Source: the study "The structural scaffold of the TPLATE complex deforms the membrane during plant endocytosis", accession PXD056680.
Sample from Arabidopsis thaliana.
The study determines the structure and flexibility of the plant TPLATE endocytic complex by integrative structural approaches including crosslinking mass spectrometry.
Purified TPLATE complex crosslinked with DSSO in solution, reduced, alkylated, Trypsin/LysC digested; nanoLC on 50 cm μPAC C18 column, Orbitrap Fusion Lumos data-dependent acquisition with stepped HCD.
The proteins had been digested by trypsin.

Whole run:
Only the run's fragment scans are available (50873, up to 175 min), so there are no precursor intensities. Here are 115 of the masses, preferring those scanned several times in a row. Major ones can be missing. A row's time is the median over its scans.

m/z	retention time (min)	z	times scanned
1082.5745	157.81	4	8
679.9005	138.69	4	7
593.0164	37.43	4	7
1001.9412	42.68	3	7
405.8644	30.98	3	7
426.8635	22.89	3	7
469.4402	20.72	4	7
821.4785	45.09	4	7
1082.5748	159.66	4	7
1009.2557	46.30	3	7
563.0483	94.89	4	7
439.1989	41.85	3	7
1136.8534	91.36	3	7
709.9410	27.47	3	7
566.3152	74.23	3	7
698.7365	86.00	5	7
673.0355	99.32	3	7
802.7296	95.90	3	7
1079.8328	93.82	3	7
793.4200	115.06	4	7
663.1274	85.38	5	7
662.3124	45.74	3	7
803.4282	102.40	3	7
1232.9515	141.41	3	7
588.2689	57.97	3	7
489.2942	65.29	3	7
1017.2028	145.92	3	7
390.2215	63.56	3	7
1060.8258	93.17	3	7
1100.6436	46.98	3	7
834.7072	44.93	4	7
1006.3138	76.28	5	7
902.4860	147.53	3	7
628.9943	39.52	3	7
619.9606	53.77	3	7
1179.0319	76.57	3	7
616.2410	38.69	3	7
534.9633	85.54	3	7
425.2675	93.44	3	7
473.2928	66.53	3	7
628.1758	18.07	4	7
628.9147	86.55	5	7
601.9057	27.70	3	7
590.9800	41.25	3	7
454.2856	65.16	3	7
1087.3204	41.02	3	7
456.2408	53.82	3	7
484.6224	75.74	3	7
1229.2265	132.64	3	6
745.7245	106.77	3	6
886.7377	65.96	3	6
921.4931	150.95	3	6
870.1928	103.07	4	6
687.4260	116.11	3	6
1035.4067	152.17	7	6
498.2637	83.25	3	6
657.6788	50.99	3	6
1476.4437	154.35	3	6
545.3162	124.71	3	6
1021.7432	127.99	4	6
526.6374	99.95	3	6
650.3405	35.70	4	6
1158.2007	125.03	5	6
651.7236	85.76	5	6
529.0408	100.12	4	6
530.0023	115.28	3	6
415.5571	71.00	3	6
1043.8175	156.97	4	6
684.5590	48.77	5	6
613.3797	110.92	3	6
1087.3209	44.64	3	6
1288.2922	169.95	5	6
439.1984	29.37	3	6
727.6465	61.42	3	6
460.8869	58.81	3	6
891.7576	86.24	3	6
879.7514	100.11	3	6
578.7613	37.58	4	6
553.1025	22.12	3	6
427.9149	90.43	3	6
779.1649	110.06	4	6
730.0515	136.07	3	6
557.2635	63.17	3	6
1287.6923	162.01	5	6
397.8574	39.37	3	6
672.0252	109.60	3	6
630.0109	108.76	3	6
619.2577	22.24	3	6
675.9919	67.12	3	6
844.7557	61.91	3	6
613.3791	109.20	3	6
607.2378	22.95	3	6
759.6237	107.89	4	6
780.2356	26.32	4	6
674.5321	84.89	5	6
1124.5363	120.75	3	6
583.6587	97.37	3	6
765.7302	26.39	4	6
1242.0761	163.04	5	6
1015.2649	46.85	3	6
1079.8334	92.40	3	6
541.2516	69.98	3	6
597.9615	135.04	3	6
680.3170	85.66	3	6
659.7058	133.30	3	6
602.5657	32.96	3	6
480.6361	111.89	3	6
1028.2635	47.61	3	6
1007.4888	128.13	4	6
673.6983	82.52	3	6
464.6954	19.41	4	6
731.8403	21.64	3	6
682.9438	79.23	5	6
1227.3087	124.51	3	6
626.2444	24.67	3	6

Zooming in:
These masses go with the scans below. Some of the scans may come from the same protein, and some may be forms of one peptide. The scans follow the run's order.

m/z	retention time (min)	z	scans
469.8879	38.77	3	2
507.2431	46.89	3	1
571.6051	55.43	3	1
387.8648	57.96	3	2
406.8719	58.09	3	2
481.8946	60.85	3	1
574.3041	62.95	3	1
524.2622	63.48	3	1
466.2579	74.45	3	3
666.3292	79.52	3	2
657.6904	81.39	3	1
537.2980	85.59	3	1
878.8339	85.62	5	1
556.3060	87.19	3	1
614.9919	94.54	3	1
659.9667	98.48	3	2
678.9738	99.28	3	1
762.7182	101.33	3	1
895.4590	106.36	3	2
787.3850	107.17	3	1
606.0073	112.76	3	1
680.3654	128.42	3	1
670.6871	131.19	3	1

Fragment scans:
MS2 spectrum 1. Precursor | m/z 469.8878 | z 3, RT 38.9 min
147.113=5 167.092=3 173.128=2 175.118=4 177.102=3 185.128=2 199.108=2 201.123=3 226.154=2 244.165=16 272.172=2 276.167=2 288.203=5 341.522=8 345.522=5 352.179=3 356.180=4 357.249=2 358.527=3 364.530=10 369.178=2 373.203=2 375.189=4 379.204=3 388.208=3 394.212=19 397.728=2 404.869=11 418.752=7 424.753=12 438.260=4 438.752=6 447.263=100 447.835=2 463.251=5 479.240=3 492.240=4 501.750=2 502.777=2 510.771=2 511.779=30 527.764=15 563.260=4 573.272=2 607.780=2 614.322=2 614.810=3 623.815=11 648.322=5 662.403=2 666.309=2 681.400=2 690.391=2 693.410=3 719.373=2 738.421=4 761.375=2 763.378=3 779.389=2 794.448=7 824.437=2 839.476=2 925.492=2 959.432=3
Suggested sequence: not identified

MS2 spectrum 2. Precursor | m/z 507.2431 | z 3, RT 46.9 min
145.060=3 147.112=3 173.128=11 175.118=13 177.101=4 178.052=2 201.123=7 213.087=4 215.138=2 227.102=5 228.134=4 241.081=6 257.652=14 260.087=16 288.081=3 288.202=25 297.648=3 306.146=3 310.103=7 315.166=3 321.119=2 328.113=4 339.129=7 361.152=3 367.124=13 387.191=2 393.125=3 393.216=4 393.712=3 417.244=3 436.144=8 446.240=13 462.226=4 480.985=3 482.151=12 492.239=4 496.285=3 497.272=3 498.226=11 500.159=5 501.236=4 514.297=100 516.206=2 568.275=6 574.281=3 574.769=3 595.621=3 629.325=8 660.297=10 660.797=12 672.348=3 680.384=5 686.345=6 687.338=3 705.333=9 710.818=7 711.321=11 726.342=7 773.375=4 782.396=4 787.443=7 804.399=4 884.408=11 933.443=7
Suggested sequence: VTGDDVEVHTYER
Probability: 90%
Close rivals: none close
Assignments: [(175.12, "y1"), (660.80, "y11++ iso1"), (711.32, "y12++ iso1"), (173.13, "a2"), (660.30, "y11++"), (705.33, "y5"), (710.82, "y12++"), (201.12, "b2"), (933.44, "y7"), (568.28, "y4"), (804.40, "y6"), (501.24, "precursor-H2O+++")]

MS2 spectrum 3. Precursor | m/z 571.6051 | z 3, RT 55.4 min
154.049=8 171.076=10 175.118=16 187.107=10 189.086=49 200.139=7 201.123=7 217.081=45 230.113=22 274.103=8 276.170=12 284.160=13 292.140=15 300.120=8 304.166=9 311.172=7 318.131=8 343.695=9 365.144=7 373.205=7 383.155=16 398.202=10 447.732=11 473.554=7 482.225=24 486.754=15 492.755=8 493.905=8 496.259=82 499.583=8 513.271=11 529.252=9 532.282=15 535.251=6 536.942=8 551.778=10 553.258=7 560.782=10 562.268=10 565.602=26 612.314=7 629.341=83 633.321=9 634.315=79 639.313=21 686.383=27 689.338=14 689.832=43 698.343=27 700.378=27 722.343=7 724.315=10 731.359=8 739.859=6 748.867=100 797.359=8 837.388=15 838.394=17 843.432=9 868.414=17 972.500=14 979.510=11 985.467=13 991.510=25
Suggested sequence: SETQFEPH(+57.02)APPPYR
Probability: 90%
Close rivals: none close
Assignments: [(748.87, "y12++"), (629.34, "y5"), (496.26, "y8++"), (634.32, "y10++"), (189.09, "a2"), (217.08, "b2"), (689.83, "y11-NH3++"), (700.38, "y6"), (698.34, "y11++"), (565.60, "precursor-H2O+++"), (991.51, "y8"), (230.11, "int TQ"), (175.12, "y1"), (292.14, "int PH(+57.02)"), (532.28, "y4"), (689.34, "y11-H2O++"), (447.73, "y7++"), (551.78, "y9-H2O++"), (560.78, "y9++"), (499.58, "y12+++"), (300.12, "b3-H2O"), (318.13, "b3"), (612.31, "y5-NH3"), (739.86, "y12-H2O++")]

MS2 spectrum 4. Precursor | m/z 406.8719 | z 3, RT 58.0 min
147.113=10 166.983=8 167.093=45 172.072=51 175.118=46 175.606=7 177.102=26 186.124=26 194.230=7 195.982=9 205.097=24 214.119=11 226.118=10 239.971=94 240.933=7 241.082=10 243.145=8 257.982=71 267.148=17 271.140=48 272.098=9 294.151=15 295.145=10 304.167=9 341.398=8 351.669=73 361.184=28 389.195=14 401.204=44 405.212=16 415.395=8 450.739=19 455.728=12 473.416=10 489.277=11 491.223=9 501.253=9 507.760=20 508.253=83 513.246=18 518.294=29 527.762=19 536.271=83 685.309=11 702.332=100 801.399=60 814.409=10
Suggested sequence: FGNVVH(+57.02)FGER
Probability: 75%
Close rivals: none close
Assignments: [(702.33, "y5"), (508.25, "y4"), (536.27, "y9++"), (351.67, "y5++"), (801.40, "y6"), (172.07, "int GN"), (271.14, "int GNV"), (175.12, "y1"), (401.20, "y6++"), (361.18, "y3"), (186.12, "int NV-CO"), (177.10, "a2"), (205.10, "b2"), (507.76, "y8++"), (450.74, "y7++"), (527.76, "y9-NH3++"), (685.31, "y5-NH3"), (214.12, "int NV"), (491.22, "y4-NH3")]

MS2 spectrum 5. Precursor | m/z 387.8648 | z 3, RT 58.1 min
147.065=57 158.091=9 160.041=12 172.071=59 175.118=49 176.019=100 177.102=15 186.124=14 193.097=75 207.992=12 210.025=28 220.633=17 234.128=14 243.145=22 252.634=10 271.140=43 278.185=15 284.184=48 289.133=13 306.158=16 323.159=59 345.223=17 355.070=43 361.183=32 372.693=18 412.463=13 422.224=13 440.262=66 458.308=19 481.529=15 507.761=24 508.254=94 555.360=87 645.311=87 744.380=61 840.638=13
Suggested sequence: FGNVVHFGER
Probability: 99%
Close rivals: none close
Assignments: [(508.25, "y4"), (645.31, "y5"), (744.38, "y6"), (323.16, "y5++"), (175.12, "y1"), (271.14, "int GNV"), (361.18, "y3"), (507.76, "y9++"), (372.69, "y6++"), (177.10, "a2"), (422.22, "y7++"), (158.09, "y1-NH3")]

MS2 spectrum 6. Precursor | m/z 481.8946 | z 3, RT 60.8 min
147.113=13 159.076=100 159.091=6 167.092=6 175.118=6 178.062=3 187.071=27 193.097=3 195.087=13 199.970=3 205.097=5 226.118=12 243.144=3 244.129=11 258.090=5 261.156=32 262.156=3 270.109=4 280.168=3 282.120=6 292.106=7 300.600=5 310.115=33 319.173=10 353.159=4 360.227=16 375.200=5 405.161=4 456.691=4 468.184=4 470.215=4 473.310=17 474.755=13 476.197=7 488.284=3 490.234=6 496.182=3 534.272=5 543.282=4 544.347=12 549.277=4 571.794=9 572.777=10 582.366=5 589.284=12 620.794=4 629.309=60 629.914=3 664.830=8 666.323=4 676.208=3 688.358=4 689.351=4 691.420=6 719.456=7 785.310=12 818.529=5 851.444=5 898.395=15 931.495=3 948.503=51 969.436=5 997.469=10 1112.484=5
Suggested sequence: DADGHPC(+57.02)FALVNK
Probability: 99%
Close rivals: none close
Assignments: [(159.08, "a2"), (629.31, "y11++"), (948.50, "y8"), (310.12, "int DGH"), (261.16, "y2"), (187.07, "b2"), (473.31, "y4"), (360.23, "y3"), (147.11, "y1"), (195.09, "int GH"), (474.76, "y8++"), (544.35, "y5"), (589.28, "int PC(+57.02)FAL"), (244.13, "y2-NH3"), (571.79, "y10++"), (664.83, "y12++"), (476.20, "int PC(+57.02)FA"), (691.42, "y6"), (167.09, "int GH-CO"), (258.09, "int PC(+57.02)"), (851.44, "y7"), (620.79, "y11-NH3++"), (543.28, "y9++"), (405.16, "int PC(+57.02)F"), (468.18, "a5"), (243.14, "y2-H2O"), (496.18, "b5")]

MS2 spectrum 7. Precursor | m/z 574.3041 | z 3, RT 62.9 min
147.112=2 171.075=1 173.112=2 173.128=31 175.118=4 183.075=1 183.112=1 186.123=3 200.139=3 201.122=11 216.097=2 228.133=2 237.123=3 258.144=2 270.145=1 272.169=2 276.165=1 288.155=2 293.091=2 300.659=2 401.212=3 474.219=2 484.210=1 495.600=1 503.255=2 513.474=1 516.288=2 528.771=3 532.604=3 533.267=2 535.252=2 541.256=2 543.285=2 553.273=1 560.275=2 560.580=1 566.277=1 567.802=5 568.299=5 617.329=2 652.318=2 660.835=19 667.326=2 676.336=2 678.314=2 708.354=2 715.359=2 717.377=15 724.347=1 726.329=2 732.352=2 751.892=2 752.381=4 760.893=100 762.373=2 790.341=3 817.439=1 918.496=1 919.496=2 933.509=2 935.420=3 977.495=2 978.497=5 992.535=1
Suggested sequence: SLSIE(+57.02)RPTYTNLNR
Probability: 90%
Close rivals: none close
Assignments: [(760.89, "y12++"), (173.13, "a2"), (660.84, "y10++"), (717.38, "y11++"), (201.12, "b2"), (568.30, "precursor-H2O+++"), (978.50, "y8"), (567.80, "y9++"), (175.12, "y1"), (752.38, "y12-NH3++"), (200.14, "int NL-CO"), (751.89, "y12-H2O++"), (617.33, "y5"), (300.66, "y5-NH3++"), (708.35, "b12-NH3++"), (288.16, "b3"), (543.29, "int SIE(+57.02)R"), (652.32, "y10-NH3++"), (228.13, "int NL"), (216.10, "int TN"), (516.29, "y4"), (817.44, "y13++"), (183.11, "b2-H2O"), (270.15, "b3-H2O")]

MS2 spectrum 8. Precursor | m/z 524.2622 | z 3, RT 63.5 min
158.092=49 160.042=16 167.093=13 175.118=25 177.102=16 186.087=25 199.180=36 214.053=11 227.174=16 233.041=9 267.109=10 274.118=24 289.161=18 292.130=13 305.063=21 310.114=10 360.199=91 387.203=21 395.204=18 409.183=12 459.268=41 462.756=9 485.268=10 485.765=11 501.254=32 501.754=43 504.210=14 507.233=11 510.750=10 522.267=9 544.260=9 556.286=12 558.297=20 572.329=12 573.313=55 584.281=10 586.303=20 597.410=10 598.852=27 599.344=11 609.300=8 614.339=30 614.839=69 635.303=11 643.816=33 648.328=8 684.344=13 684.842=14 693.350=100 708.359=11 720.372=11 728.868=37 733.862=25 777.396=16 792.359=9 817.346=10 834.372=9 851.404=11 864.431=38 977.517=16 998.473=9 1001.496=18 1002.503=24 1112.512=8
Suggested sequence: NAVDH(+57.02)LSGFNVANR
Probability: 75%
Close rivals: none close
Assignments: [(693.35, "y12++"), (360.20, "y3"), (573.31, "y5"), (158.09, "a2"), (459.27, "y4"), (864.43, "y8"), (728.87, "y13++"), (643.82, "y11++"), (186.09, "b2"), (175.12, "y1"), (274.12, "int SGF-H2O"), (586.30, "y10++"), (395.20, "int H(+57.02)LS"), (289.16, "y2"), (977.52, "y9"), (777.40, "y7"), (684.84, "y12-NH3++"), (292.13, "int SGF"), (684.34, "y12-H2O++"), (409.18, "int VDH(+57.02)"), (556.29, "y5-NH3"), (720.37, "y6"), (851.40, "b8"), (635.30, "y11-NH3++"), (310.11, "int DH(+57.02)"), (522.27, "int VDH(+57.02)L"), (998.47, "b9"), (834.37, "b8-NH3"), (1112.51, "b10")]

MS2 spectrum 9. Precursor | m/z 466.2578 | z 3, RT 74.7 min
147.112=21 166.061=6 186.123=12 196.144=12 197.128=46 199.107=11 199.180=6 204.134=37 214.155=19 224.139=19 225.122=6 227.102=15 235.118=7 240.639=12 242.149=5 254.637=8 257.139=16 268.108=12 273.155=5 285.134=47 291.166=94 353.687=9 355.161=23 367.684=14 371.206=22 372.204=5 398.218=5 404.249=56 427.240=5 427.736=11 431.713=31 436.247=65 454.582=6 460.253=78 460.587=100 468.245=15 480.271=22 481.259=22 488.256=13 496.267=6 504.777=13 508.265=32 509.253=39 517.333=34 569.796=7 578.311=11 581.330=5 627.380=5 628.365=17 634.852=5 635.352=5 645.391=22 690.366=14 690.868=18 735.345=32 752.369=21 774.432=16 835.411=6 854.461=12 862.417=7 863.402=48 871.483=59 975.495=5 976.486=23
Suggested sequence: QLFHPEQLISGK
Probability: 99%
Close rivals: none close
Assignments: [(460.59, "precursor-H2O+++ iso1"), (291.17, "y3"), (460.25, "precursor-H2O+++"), (436.25, "y8++"), (871.48, "y8"), (404.25, "y4"), (863.40, "b7-NH3"), (285.13, "int FH"), (509.25, "b4-NH3"), (204.13, "y2"), (517.33, "y5"), (735.35, "b6-NH3"), (508.27, "b4-H2O"), (431.71, "b7-H2O++"), (355.16, "int PEQ"), (976.49, "b8-NH3"), (371.21, "b3-H2O"), (645.39, "y6"), (147.11, "y1"), (752.37, "b6"), (214.16, "a2"), (224.14, "b2-H2O"), (628.37, "y6-NH3"), (257.14, "int FH-CO"), (774.43, "y7"), (468.25, "int PEQL"), (227.10, "int PE"), (367.68, "b6-H2O++"), (504.78, "y9++"), (488.26, "b8-H2O++"), (186.12, "y2-H2O"), (854.46, "y8-NH3"), (199.11, "int PE-CO"), (427.74, "y8-NH3++"), (578.31, "y10++"), (254.64, "b4-H2O++"), (235.12, "int HP"), (862.42, "b7-H2O"), (569.80, "y10-NH3++"), (225.12, "b2-NH3"), (496.27, "y9-NH3++"), (975.50, "b8-H2O"), (635.35, "y11++ iso1"), (634.85, "y11++"), (273.16, "y3-H2O"), (581.33, "int PEQLI"), (242.15, "b2"), (627.38, "y6-H2O"), (398.22, "int LFH"), (427.24, "y8-H2O++")]

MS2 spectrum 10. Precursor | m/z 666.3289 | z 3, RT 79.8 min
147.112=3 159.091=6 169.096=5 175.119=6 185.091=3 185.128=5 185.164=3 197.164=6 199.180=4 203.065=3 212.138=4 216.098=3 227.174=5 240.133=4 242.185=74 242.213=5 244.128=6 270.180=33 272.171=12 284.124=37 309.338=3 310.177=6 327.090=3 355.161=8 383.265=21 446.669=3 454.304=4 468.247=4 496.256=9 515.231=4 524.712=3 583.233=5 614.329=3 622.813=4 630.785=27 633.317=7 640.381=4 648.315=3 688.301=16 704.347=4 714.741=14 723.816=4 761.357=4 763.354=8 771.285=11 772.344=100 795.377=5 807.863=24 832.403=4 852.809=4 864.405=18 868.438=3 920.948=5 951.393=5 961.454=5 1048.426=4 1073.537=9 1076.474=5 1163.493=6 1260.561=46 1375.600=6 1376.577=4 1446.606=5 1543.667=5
Suggested sequence: (+57.02)-VILAPADPSDEAQHWYK
Probability: 85%
Close rivals: none close
Assignments: [(772.34, "y13++"), (242.19, "a2"), (1260.56, "y10"), (284.12, "int PAD"), (270.18, "b2"), (630.79, "y10++"), (807.86, "y14++"), (383.27, "b3"), (864.41, "y15++"), (688.30, "y11++"), (496.26, "y3"), (355.16, "int APAD"), (633.32, "y4"), (310.18, "y2"), (1163.49, "y9"), (1375.60, "y11"), (159.09, "immonium W"), (1076.47, "y8"), (920.95, "y16++"), (961.45, "y7"), (583.23, "int PADPSD"), (169.10, "int AP"), (185.13, "int LA"), (1446.61, "y12"), (227.17, "int IL"), (1543.67, "y13"), (723.82, "y12++"), (454.30, "b4"), (832.40, "y6"), (240.13, "int APA"), (199.18, "int IL-CO"), (147.11, "y1"), (185.09, "int PS"), (203.07, "int SD")]

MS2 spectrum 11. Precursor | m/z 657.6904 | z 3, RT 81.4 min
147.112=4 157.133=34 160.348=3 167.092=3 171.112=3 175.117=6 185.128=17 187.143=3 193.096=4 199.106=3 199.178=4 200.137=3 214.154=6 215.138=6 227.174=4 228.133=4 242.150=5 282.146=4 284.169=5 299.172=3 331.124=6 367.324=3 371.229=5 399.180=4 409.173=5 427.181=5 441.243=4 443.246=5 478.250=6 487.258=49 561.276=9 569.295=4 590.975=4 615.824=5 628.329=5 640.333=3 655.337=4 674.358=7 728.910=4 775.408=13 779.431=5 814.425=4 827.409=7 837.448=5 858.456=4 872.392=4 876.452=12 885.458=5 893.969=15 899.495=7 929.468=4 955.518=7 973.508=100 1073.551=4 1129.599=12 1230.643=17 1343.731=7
Suggested sequence: ALNDTIITGVPTTINYHK
Probability: 99%
Close rivals: none close
Assignments: [(973.51, "y8"), (487.26, "y8++"), (157.13, "a2"), (185.13, "b2"), (1230.64, "y11"), (893.97, "y16++"), (775.41, "y6"), (1129.60, "y10"), (876.45, "y7"), (561.28, "y4"), (1343.73, "y12"), (674.36, "y5"), (215.14, "int TI"), (331.12, "int NDT"), (478.25, "y8-H2O++"), (615.82, "y11++"), (885.46, "y16-NH3++"), (628.33, "b6"), (779.43, "y14++"), (284.17, "y2"), (371.23, "int ITGV"), (443.25, "int DTII"), (728.91, "y13++"), (147.11, "y1"), (199.18, "int II-CO"), (227.17, "int II"), (228.13, "int LN"), (282.15, "b3-NH3"), (171.11, "int PT-CO"), (200.14, "int LN-CO"), (187.14, "int TI-CO"), (199.11, "int PT"), (299.17, "b3")]

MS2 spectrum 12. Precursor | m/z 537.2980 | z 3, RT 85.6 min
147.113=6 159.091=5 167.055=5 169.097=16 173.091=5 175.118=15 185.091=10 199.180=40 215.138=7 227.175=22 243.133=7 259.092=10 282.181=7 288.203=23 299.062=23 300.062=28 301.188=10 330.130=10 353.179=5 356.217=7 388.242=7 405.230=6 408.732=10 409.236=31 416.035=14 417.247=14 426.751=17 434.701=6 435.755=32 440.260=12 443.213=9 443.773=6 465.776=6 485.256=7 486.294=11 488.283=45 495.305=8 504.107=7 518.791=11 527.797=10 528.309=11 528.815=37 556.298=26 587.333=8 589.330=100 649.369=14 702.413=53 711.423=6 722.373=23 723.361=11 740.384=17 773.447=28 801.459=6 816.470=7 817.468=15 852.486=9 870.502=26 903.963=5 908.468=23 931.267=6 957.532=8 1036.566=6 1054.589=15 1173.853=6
Suggested sequence: LLEEAPSPALTAELR
Probability: 99%
Close rivals: none close
Assignments: [(589.33, "y5"), (702.41, "y6"), (488.28, "y4"), (199.18, "a2"), (435.76, "y8++"), (773.45, "y7"), (870.50, "y8"), (556.30, "b5"), (288.20, "y2"), (722.37, "b7-H2O"), (908.47, "b9"), (227.18, "b2"), (426.75, "y8-H2O++"), (740.38, "b7"), (169.10, "int AP"), (1054.59, "y10"), (175.12, "y1"), (417.25, "y3"), (518.79, "y10-H2O++"), (185.09, "int PS"), (527.80, "y10++"), (330.13, "int EEA"), (259.09, "int EE"), (443.21, "int LEEA"), (852.49, "y8-H2O"), (957.53, "y9"), (243.13, "int LE"), (215.14, "int LT"), (485.26, "b4"), (282.18, "int PAL"), (356.22, "b3"), (1036.57, "y10-H2O"), (173.09, "int TA"), (353.18, "int APSP")]

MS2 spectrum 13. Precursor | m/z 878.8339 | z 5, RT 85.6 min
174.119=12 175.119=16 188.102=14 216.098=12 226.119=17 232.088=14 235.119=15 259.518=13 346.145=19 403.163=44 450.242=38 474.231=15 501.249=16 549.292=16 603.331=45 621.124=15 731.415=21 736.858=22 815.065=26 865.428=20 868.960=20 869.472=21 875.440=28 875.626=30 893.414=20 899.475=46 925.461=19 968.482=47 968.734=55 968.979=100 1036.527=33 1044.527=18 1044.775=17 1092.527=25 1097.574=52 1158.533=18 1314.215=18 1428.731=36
Suggested sequence: QSFGVPPPHVDAPPQPHGLYQSQPHFDPYAPTPQAPAPYR as its M+1 isotope
Probability: 60%
Close rivals: none close
Assignments: [(1097.57, "y10"), (899.48, "y8"), (603.33, "y5"), (403.16, "b4-NH3"), (450.24, "y8++"), (1428.73, "y13"), (175.12, "y1"), (549.29, "y10++"), (501.25, "b5-H2O"), (188.10, "a2"), (216.10, "b2")]

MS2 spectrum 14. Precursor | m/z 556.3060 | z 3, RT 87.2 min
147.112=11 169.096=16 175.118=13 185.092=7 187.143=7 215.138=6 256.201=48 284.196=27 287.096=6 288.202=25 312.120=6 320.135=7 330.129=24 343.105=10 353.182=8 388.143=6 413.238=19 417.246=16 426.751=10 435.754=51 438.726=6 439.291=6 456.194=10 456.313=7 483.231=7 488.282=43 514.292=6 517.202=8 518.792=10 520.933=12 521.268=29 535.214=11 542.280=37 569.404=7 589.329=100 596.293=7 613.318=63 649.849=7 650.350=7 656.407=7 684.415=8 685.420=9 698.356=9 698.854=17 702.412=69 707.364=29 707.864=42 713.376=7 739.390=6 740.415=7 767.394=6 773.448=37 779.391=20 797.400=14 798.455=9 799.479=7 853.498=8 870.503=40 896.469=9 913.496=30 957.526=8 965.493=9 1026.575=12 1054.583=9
Against scan 12, the neutral mass is about 57.02 Da heavier. Recurring here: scan 12's y4, y5, y6, y7, y8, y8++, y9 and y10. Moved by the same mass: that scan's b2 to 284.20, b3 to 413.24, b4 to 542.28, b5 to 613.32, b7 to 797.40.
Suggested sequence: (+57.02)-LLEEAPSPALTAELR
Probability: 70%
Close rivals: none close
Assignments: [(589.33, "y5"), (702.41, "y6"), (613.32, "b5"), (435.75, "y8++"), (256.20, "a2"), (488.28, "y4"), (870.50, "y8"), (542.28, "b4"), (773.45, "y7"), (284.20, "b2"), (288.20, "y2"), (330.13, "int EEA"), (779.39, "b7-H2O"), (413.24, "b3"), (417.25, "y3"), (169.10, "int AP"), (797.40, "b7"), (175.12, "y1"), (518.79, "y10-H2O++"), (426.75, "y8-H2O++"), (1054.58, "y10"), (965.49, "b9"), (353.18, "int APSP"), (957.53, "y9"), (187.14, "int LT-CO"), (185.09, "int PS"), (312.12, "int EEA-H2O"), (215.14, "int LT")]

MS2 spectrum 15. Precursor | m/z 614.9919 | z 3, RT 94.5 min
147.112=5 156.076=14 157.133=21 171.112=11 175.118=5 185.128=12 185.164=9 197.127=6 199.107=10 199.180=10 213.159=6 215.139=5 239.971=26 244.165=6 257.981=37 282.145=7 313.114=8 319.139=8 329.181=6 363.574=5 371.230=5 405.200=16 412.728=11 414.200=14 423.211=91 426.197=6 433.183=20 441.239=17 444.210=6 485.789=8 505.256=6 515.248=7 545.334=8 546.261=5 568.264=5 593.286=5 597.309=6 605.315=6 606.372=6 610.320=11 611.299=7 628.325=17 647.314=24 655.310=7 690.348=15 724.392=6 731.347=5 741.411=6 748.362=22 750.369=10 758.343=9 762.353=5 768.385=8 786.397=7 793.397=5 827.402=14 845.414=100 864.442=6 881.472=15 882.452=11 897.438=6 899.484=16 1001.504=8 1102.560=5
Against scan 11, this peptide measures about 128.10 Da lighter. Shared peaks include scan 11's b2 and b6. Shifted by that mass: that scan's y2 to 156.08 (y1 here), y4 to 433.18 (y3 here), y5 to 546.26 (y4 here), y6 to 647.31 (y5 here), y7 to 748.36 (y6 here).
Suggested sequence: ALNDTIITGVPTTINYH
Probability: 99%
Close rivals: none close
Assignments: [(845.41, "y7"), (423.21, "y7++"), (647.31, "y5"), (748.36, "y6"), (157.13, "a2"), (433.18, "y3"), (628.33, "b6"), (899.48, "b9"), (881.47, "b9-H2O"), (690.35, "int PTTINY"), (156.08, "y1"), (827.40, "y7-H2O"), (414.20, "b4"), (185.13, "b2"), (610.32, "b6-H2O"), (882.45, "b9-NH3"), (171.11, "int PT-CO"), (199.11, "int PT"), (319.14, "y2"), (1001.50, "y9"), (515.25, "b5"), (611.30, "b6-NH3"), (282.15, "b3-NH3"), (724.39, "b7-NH3"), (197.13, "int VP"), (741.41, "b7"), (444.21, "int LNDT"), (329.18, "int TIN"), (546.26, "y4"), (215.14, "int TI"), (371.23, "int ITGV"), (1102.56, "y10")]

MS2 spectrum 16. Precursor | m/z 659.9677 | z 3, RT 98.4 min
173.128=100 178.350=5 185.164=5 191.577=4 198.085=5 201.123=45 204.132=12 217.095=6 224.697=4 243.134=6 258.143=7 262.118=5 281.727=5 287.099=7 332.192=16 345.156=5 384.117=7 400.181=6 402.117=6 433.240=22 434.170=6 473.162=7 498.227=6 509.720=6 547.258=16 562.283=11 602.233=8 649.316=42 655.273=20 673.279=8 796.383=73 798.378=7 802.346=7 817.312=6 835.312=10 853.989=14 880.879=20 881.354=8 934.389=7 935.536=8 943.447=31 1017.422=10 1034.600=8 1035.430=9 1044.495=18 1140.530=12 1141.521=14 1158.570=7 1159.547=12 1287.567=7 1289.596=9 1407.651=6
Suggested sequence: TVGGGDDAFNTFFSETGAGK
Probability: 99%
Close rivals: none close
Assignments: [(173.13, "a2"), (796.38, "y8"), (201.12, "b2"), (649.32, "y7"), (943.45, "y9"), (433.24, "y5"), (655.27, "b8-H2O"), (880.88, "y18-NH3++"), (1044.50, "y10"), (332.19, "y4"), (1141.52, "y11-NH3"), (204.13, "y2"), (1140.53, "y11-H2O"), (562.28, "y6"), (1017.42, "b11-H2O"), (1035.43, "b11"), (673.28, "b8"), (602.23, "b7"), (934.39, "b10"), (258.14, "b3"), (802.35, "b9-H2O"), (287.10, "int GGGD"), (262.12, "int FN")]

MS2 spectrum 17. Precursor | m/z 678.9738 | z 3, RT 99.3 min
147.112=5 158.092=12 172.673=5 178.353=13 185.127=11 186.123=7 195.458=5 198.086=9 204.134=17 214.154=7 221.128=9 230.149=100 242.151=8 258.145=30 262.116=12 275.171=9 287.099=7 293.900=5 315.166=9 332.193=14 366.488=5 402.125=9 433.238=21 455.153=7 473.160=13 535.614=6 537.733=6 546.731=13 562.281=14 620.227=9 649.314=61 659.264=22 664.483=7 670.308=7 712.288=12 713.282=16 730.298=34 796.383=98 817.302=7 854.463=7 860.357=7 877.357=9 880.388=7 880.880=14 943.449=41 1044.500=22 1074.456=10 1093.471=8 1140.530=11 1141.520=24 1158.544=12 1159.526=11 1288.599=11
Relative to scan 16, this peptide measures about 57.02 Da heavier. The peaks in common include that scan's y2, y4, y5, y6, y7, y8, y9 and y10. Shifted by that mass: scan 16's b2 to 258.15, b3 to 315.17, b7 to 659.26, b8 to 730.30.
Suggested sequence: (+57.02)-TVGGGDDAFNTFFSETGAGK
Probability: 55%
Close rivals: none close
Assignments: [(230.15, "a2"), (796.38, "y8"), (649.31, "y7"), (943.45, "y9"), (730.30, "b8"), (258.15, "b2"), (1141.52, "y11-NH3"), (659.26, "b7"), (1044.50, "y10"), (433.24, "y5"), (204.13, "y2"), (880.88, "y18-NH3++"), (562.28, "y6"), (332.19, "y4"), (1158.54, "y11"), (262.12, "int FN"), (712.29, "b8-H2O"), (1140.53, "y11-H2O"), (1074.46, "b11-H2O"), (877.36, "b9"), (315.17, "b3"), (275.17, "y3"), (880.39, "y18-H2O++"), (186.12, "y2-H2O"), (287.10, "int GGGD"), (147.11, "y1")]

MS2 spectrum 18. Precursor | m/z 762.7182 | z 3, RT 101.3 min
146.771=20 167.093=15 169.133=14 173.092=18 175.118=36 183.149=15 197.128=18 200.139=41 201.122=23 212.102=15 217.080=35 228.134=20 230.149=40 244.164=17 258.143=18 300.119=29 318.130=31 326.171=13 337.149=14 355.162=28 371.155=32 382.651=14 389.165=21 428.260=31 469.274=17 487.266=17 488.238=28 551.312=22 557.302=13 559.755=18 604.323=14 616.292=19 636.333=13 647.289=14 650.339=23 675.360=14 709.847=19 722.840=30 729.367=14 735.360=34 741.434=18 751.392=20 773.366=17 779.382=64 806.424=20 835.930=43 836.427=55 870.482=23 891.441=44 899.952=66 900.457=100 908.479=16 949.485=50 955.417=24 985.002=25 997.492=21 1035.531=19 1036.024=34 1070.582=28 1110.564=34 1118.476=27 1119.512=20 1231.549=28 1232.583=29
Suggested sequence: TDTAVQILNVLYH(+57.02)NC(+57.02)PSQR
Probability: 75%
Close rivals: none close
Assignments: [(900.46, "y14++ iso1"), (899.95, "y14++"), (779.38, "y12++"), (836.43, "y13++ iso1"), (949.49, "y15++"), (891.44, "b15-H2O++"), (835.93, "y13++"), (200.14, "int VQ-CO"), (175.12, "y1"), (217.08, "b2"), (1036.02, "y17++ iso1"), (371.16, "b4-H2O"), (318.13, "b3"), (722.84, "y11++"), (300.12, "b3-H2O"), (1231.55, "y9"), (488.24, "b5"), (1118.48, "y8"), (985.00, "y16++"), (955.42, "y7"), (389.17, "b4"), (228.13, "int VQ"), (1035.53, "y17++"), (616.29, "b6"), (173.09, "int TA"), (487.27, "y4"), (469.27, "int QILN"), (729.37, "b7"), (647.29, "y5")]

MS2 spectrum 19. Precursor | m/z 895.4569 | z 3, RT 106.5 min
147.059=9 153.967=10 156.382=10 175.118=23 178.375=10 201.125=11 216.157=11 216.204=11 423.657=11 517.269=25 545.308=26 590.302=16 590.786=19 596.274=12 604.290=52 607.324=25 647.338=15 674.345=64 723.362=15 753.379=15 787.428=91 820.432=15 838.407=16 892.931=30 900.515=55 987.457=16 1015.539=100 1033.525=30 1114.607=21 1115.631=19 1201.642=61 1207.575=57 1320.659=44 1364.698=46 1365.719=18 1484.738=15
Suggested sequence: no peptide assigned

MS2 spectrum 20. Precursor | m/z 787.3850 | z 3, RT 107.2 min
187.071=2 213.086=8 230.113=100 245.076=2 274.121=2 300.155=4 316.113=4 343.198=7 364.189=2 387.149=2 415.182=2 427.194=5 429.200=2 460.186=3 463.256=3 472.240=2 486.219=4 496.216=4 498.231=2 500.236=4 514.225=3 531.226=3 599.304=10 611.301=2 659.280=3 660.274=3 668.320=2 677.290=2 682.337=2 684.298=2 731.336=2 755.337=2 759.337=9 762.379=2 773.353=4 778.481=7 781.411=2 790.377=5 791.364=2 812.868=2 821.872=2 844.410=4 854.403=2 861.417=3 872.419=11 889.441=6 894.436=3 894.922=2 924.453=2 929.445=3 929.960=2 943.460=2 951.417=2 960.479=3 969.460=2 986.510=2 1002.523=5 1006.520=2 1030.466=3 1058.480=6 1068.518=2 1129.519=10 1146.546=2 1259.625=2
Suggested sequence: LADEAVC(+57.02)IGEAPSNQSYLVIPN
Probability: 99%
Close rivals: none close
Assignments: [(230.11, "y2"), (872.42, "b8"), (599.30, "b6"), (1129.52, "b11"), (759.34, "b7"), (213.09, "y2-NH3"), (343.20, "y3"), (1058.48, "b10"), (427.19, "int PSNQ"), (500.24, "b5"), (316.11, "int ADE"), (300.16, "b3"), (929.45, "b9"), (514.23, "int PSNQS"), (463.26, "int SYLV"), (460.19, "int EAVC(+57.02)"), (387.15, "int ADEA"), (854.40, "b8-H2O"), (677.29, "int PSNQSY"), (429.20, "b4"), (364.19, "int SYL"), (415.18, "int DEAV"), (274.12, "int C(+57.02)I"), (731.34, "a7"), (187.07, "int AD"), (245.08, "int DE"), (472.24, "a5")]

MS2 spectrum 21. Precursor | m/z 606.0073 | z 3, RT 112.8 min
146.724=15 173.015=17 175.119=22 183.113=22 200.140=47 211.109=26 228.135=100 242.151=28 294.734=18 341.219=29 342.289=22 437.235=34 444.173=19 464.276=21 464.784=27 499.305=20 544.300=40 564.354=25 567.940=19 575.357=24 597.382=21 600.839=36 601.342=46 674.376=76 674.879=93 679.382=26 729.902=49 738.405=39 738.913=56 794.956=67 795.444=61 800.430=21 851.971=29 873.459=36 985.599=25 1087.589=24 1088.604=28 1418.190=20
Suggested sequence: LNLQFLTLH(+57.02)DYLLR
Probability: 90%
Close rivals: none close
Assignments: [(228.14, "b2"), (674.88, "y10++ iso1"), (674.38, "y10++"), (738.91, "y11++ iso1"), (200.14, "a2"), (601.34, "y9++ iso1"), (544.30, "y8++"), (738.41, "y11++"), (873.46, "y6"), (600.84, "y9++"), (437.24, "y6++"), (341.22, "b3"), (851.97, "y13++"), (242.15, "int LQ"), (211.11, "b2-NH3"), (679.38, "y5"), (564.35, "y4"), (1087.59, "y8"), (175.12, "y1")]

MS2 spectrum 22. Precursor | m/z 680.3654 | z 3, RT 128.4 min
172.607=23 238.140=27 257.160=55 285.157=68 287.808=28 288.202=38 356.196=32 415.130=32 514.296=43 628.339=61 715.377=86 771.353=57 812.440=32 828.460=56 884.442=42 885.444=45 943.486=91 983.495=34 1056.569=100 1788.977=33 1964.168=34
Suggested sequence: (+57.02)-NLASAEQLVLDLSNPELR
Probability: 70%
Close rivals: none close
Assignments: [(1056.57, "y9"), (943.49, "y8"), (715.38, "y6"), (285.16, "b2"), (628.34, "y5"), (771.35, "b7"), (828.46, "y7"), (257.16, "a2"), (885.44, "b8 iso1"), (514.30, "y4"), (884.44, "b8"), (288.20, "y2"), (356.20, "b3")]

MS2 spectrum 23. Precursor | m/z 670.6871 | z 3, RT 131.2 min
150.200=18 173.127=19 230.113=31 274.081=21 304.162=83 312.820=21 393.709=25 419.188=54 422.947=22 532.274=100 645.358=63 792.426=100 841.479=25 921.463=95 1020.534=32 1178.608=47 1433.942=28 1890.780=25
Suggested sequence: AASIGYIGVGTVEFLLDER
Probability: 99%
Close rivals: none close
Assignments: [(532.27, "y4"), (792.43, "y6"), (921.46, "y7"), (304.16, "y2"), (645.36, "y5"), (419.19, "y3"), (1178.61, "y10"), (1020.53, "y8"), (230.11, "b3")]

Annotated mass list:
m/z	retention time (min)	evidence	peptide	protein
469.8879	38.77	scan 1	unknown	-
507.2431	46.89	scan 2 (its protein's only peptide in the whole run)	VTGDDVEVHTYER	SUV3 (rests on one peptide)
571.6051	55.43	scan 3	SETQFEPH(+57.02)APPPYR	EULS3
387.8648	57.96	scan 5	FGNVVHFGER	CAC2
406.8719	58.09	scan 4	FGNVVH(+57.02)FGER (uncertain)	CAC2, if the peptide is right
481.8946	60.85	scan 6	DADGHPC(+57.02)FALVNK	EULS3
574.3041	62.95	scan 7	SLSIE(+57.02)RPTYTNLNR	TUBA2
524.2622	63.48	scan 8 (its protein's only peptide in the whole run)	NAVDH(+57.02)LSGFNVANR (uncertain)	At5g12190, if the peptide is right (rests on one peptide)
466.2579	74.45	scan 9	QLFHPEQLISGK	TUBA2 (or a close relative)
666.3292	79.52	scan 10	(+57.02)-VILAPADPSDEAQHWYK	EULS3
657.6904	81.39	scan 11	ALNDTIITGVPTTINYHK	CAC2
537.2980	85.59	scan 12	LLEEAPSPALTAELR	CAC2
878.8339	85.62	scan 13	QSFGVPPPHVDAPPQPHGLYQSQPHFDPYAPTPQAPAPYR as its M+1 isotope (uncertain)	EULS3, if the peptide is right
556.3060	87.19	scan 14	(+57.02)-LLEEAPSPALTAELR (uncertain)	CAC2, if the peptide is right
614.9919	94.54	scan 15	ALNDTIITGVPTTINYH	CAC2
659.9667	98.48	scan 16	TVGGGDDAFNTFFSETGAGK	TUBA2 (or a close relative)
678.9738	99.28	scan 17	(+57.02)-TVGGGDDAFNTFFSETGAGK (uncertain)	TUBA2 (or a close relative), if the peptide is right
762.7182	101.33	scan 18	TDTAVQILNVLYH(+57.02)NC(+57.02)PSQR (uncertain)	EMB2765 (A0A178VV92), if the peptide is right
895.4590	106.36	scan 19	unknown	-
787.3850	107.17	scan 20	LADEAVC(+57.02)IGEAPSNQSYLVIPN	CAC2
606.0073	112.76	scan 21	LNLQFLTLH(+57.02)DYLLR	EMB2765 (A0A178VV92)
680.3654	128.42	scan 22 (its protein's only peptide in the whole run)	(+57.02)-NLASAEQLVLDLSNPELR (uncertain)	Cell differentiation protein RCD1 homolog (A0A384KHS9), if the peptide is right (rests on one peptide)
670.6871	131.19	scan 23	AASIGYIGVGTVEFLLDER	CAC2

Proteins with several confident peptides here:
- Scans 3, 6 and 10: 3 peptides of Ricin B-like lectin EULS3 (EULS3, Q945P1). These scans cover residues 61-74, 188-204 and 214-226 of its 317 residues. Scan 13 may belong here too.
- Scans 5, 11, 12, 15, 20 and 23: 6 peptides of Biotin carboxylase, chloroplastic (CAC2, O04983). These scans cover residues 116-137, 290-299, 310-324, 335-353 and 478-495 of its 537 residues. Scans 4 and 14 may belong here too.
- Scans 7, 9 and 16: 3 peptides of Tubulin alpha-2 chain (TUBA2, B9DGT7). These scans cover residues 41-60, 85-96 and 216-229 of its 450 residues. 2 of the peptides could also come from a close relative. Scan 17 may belong here too.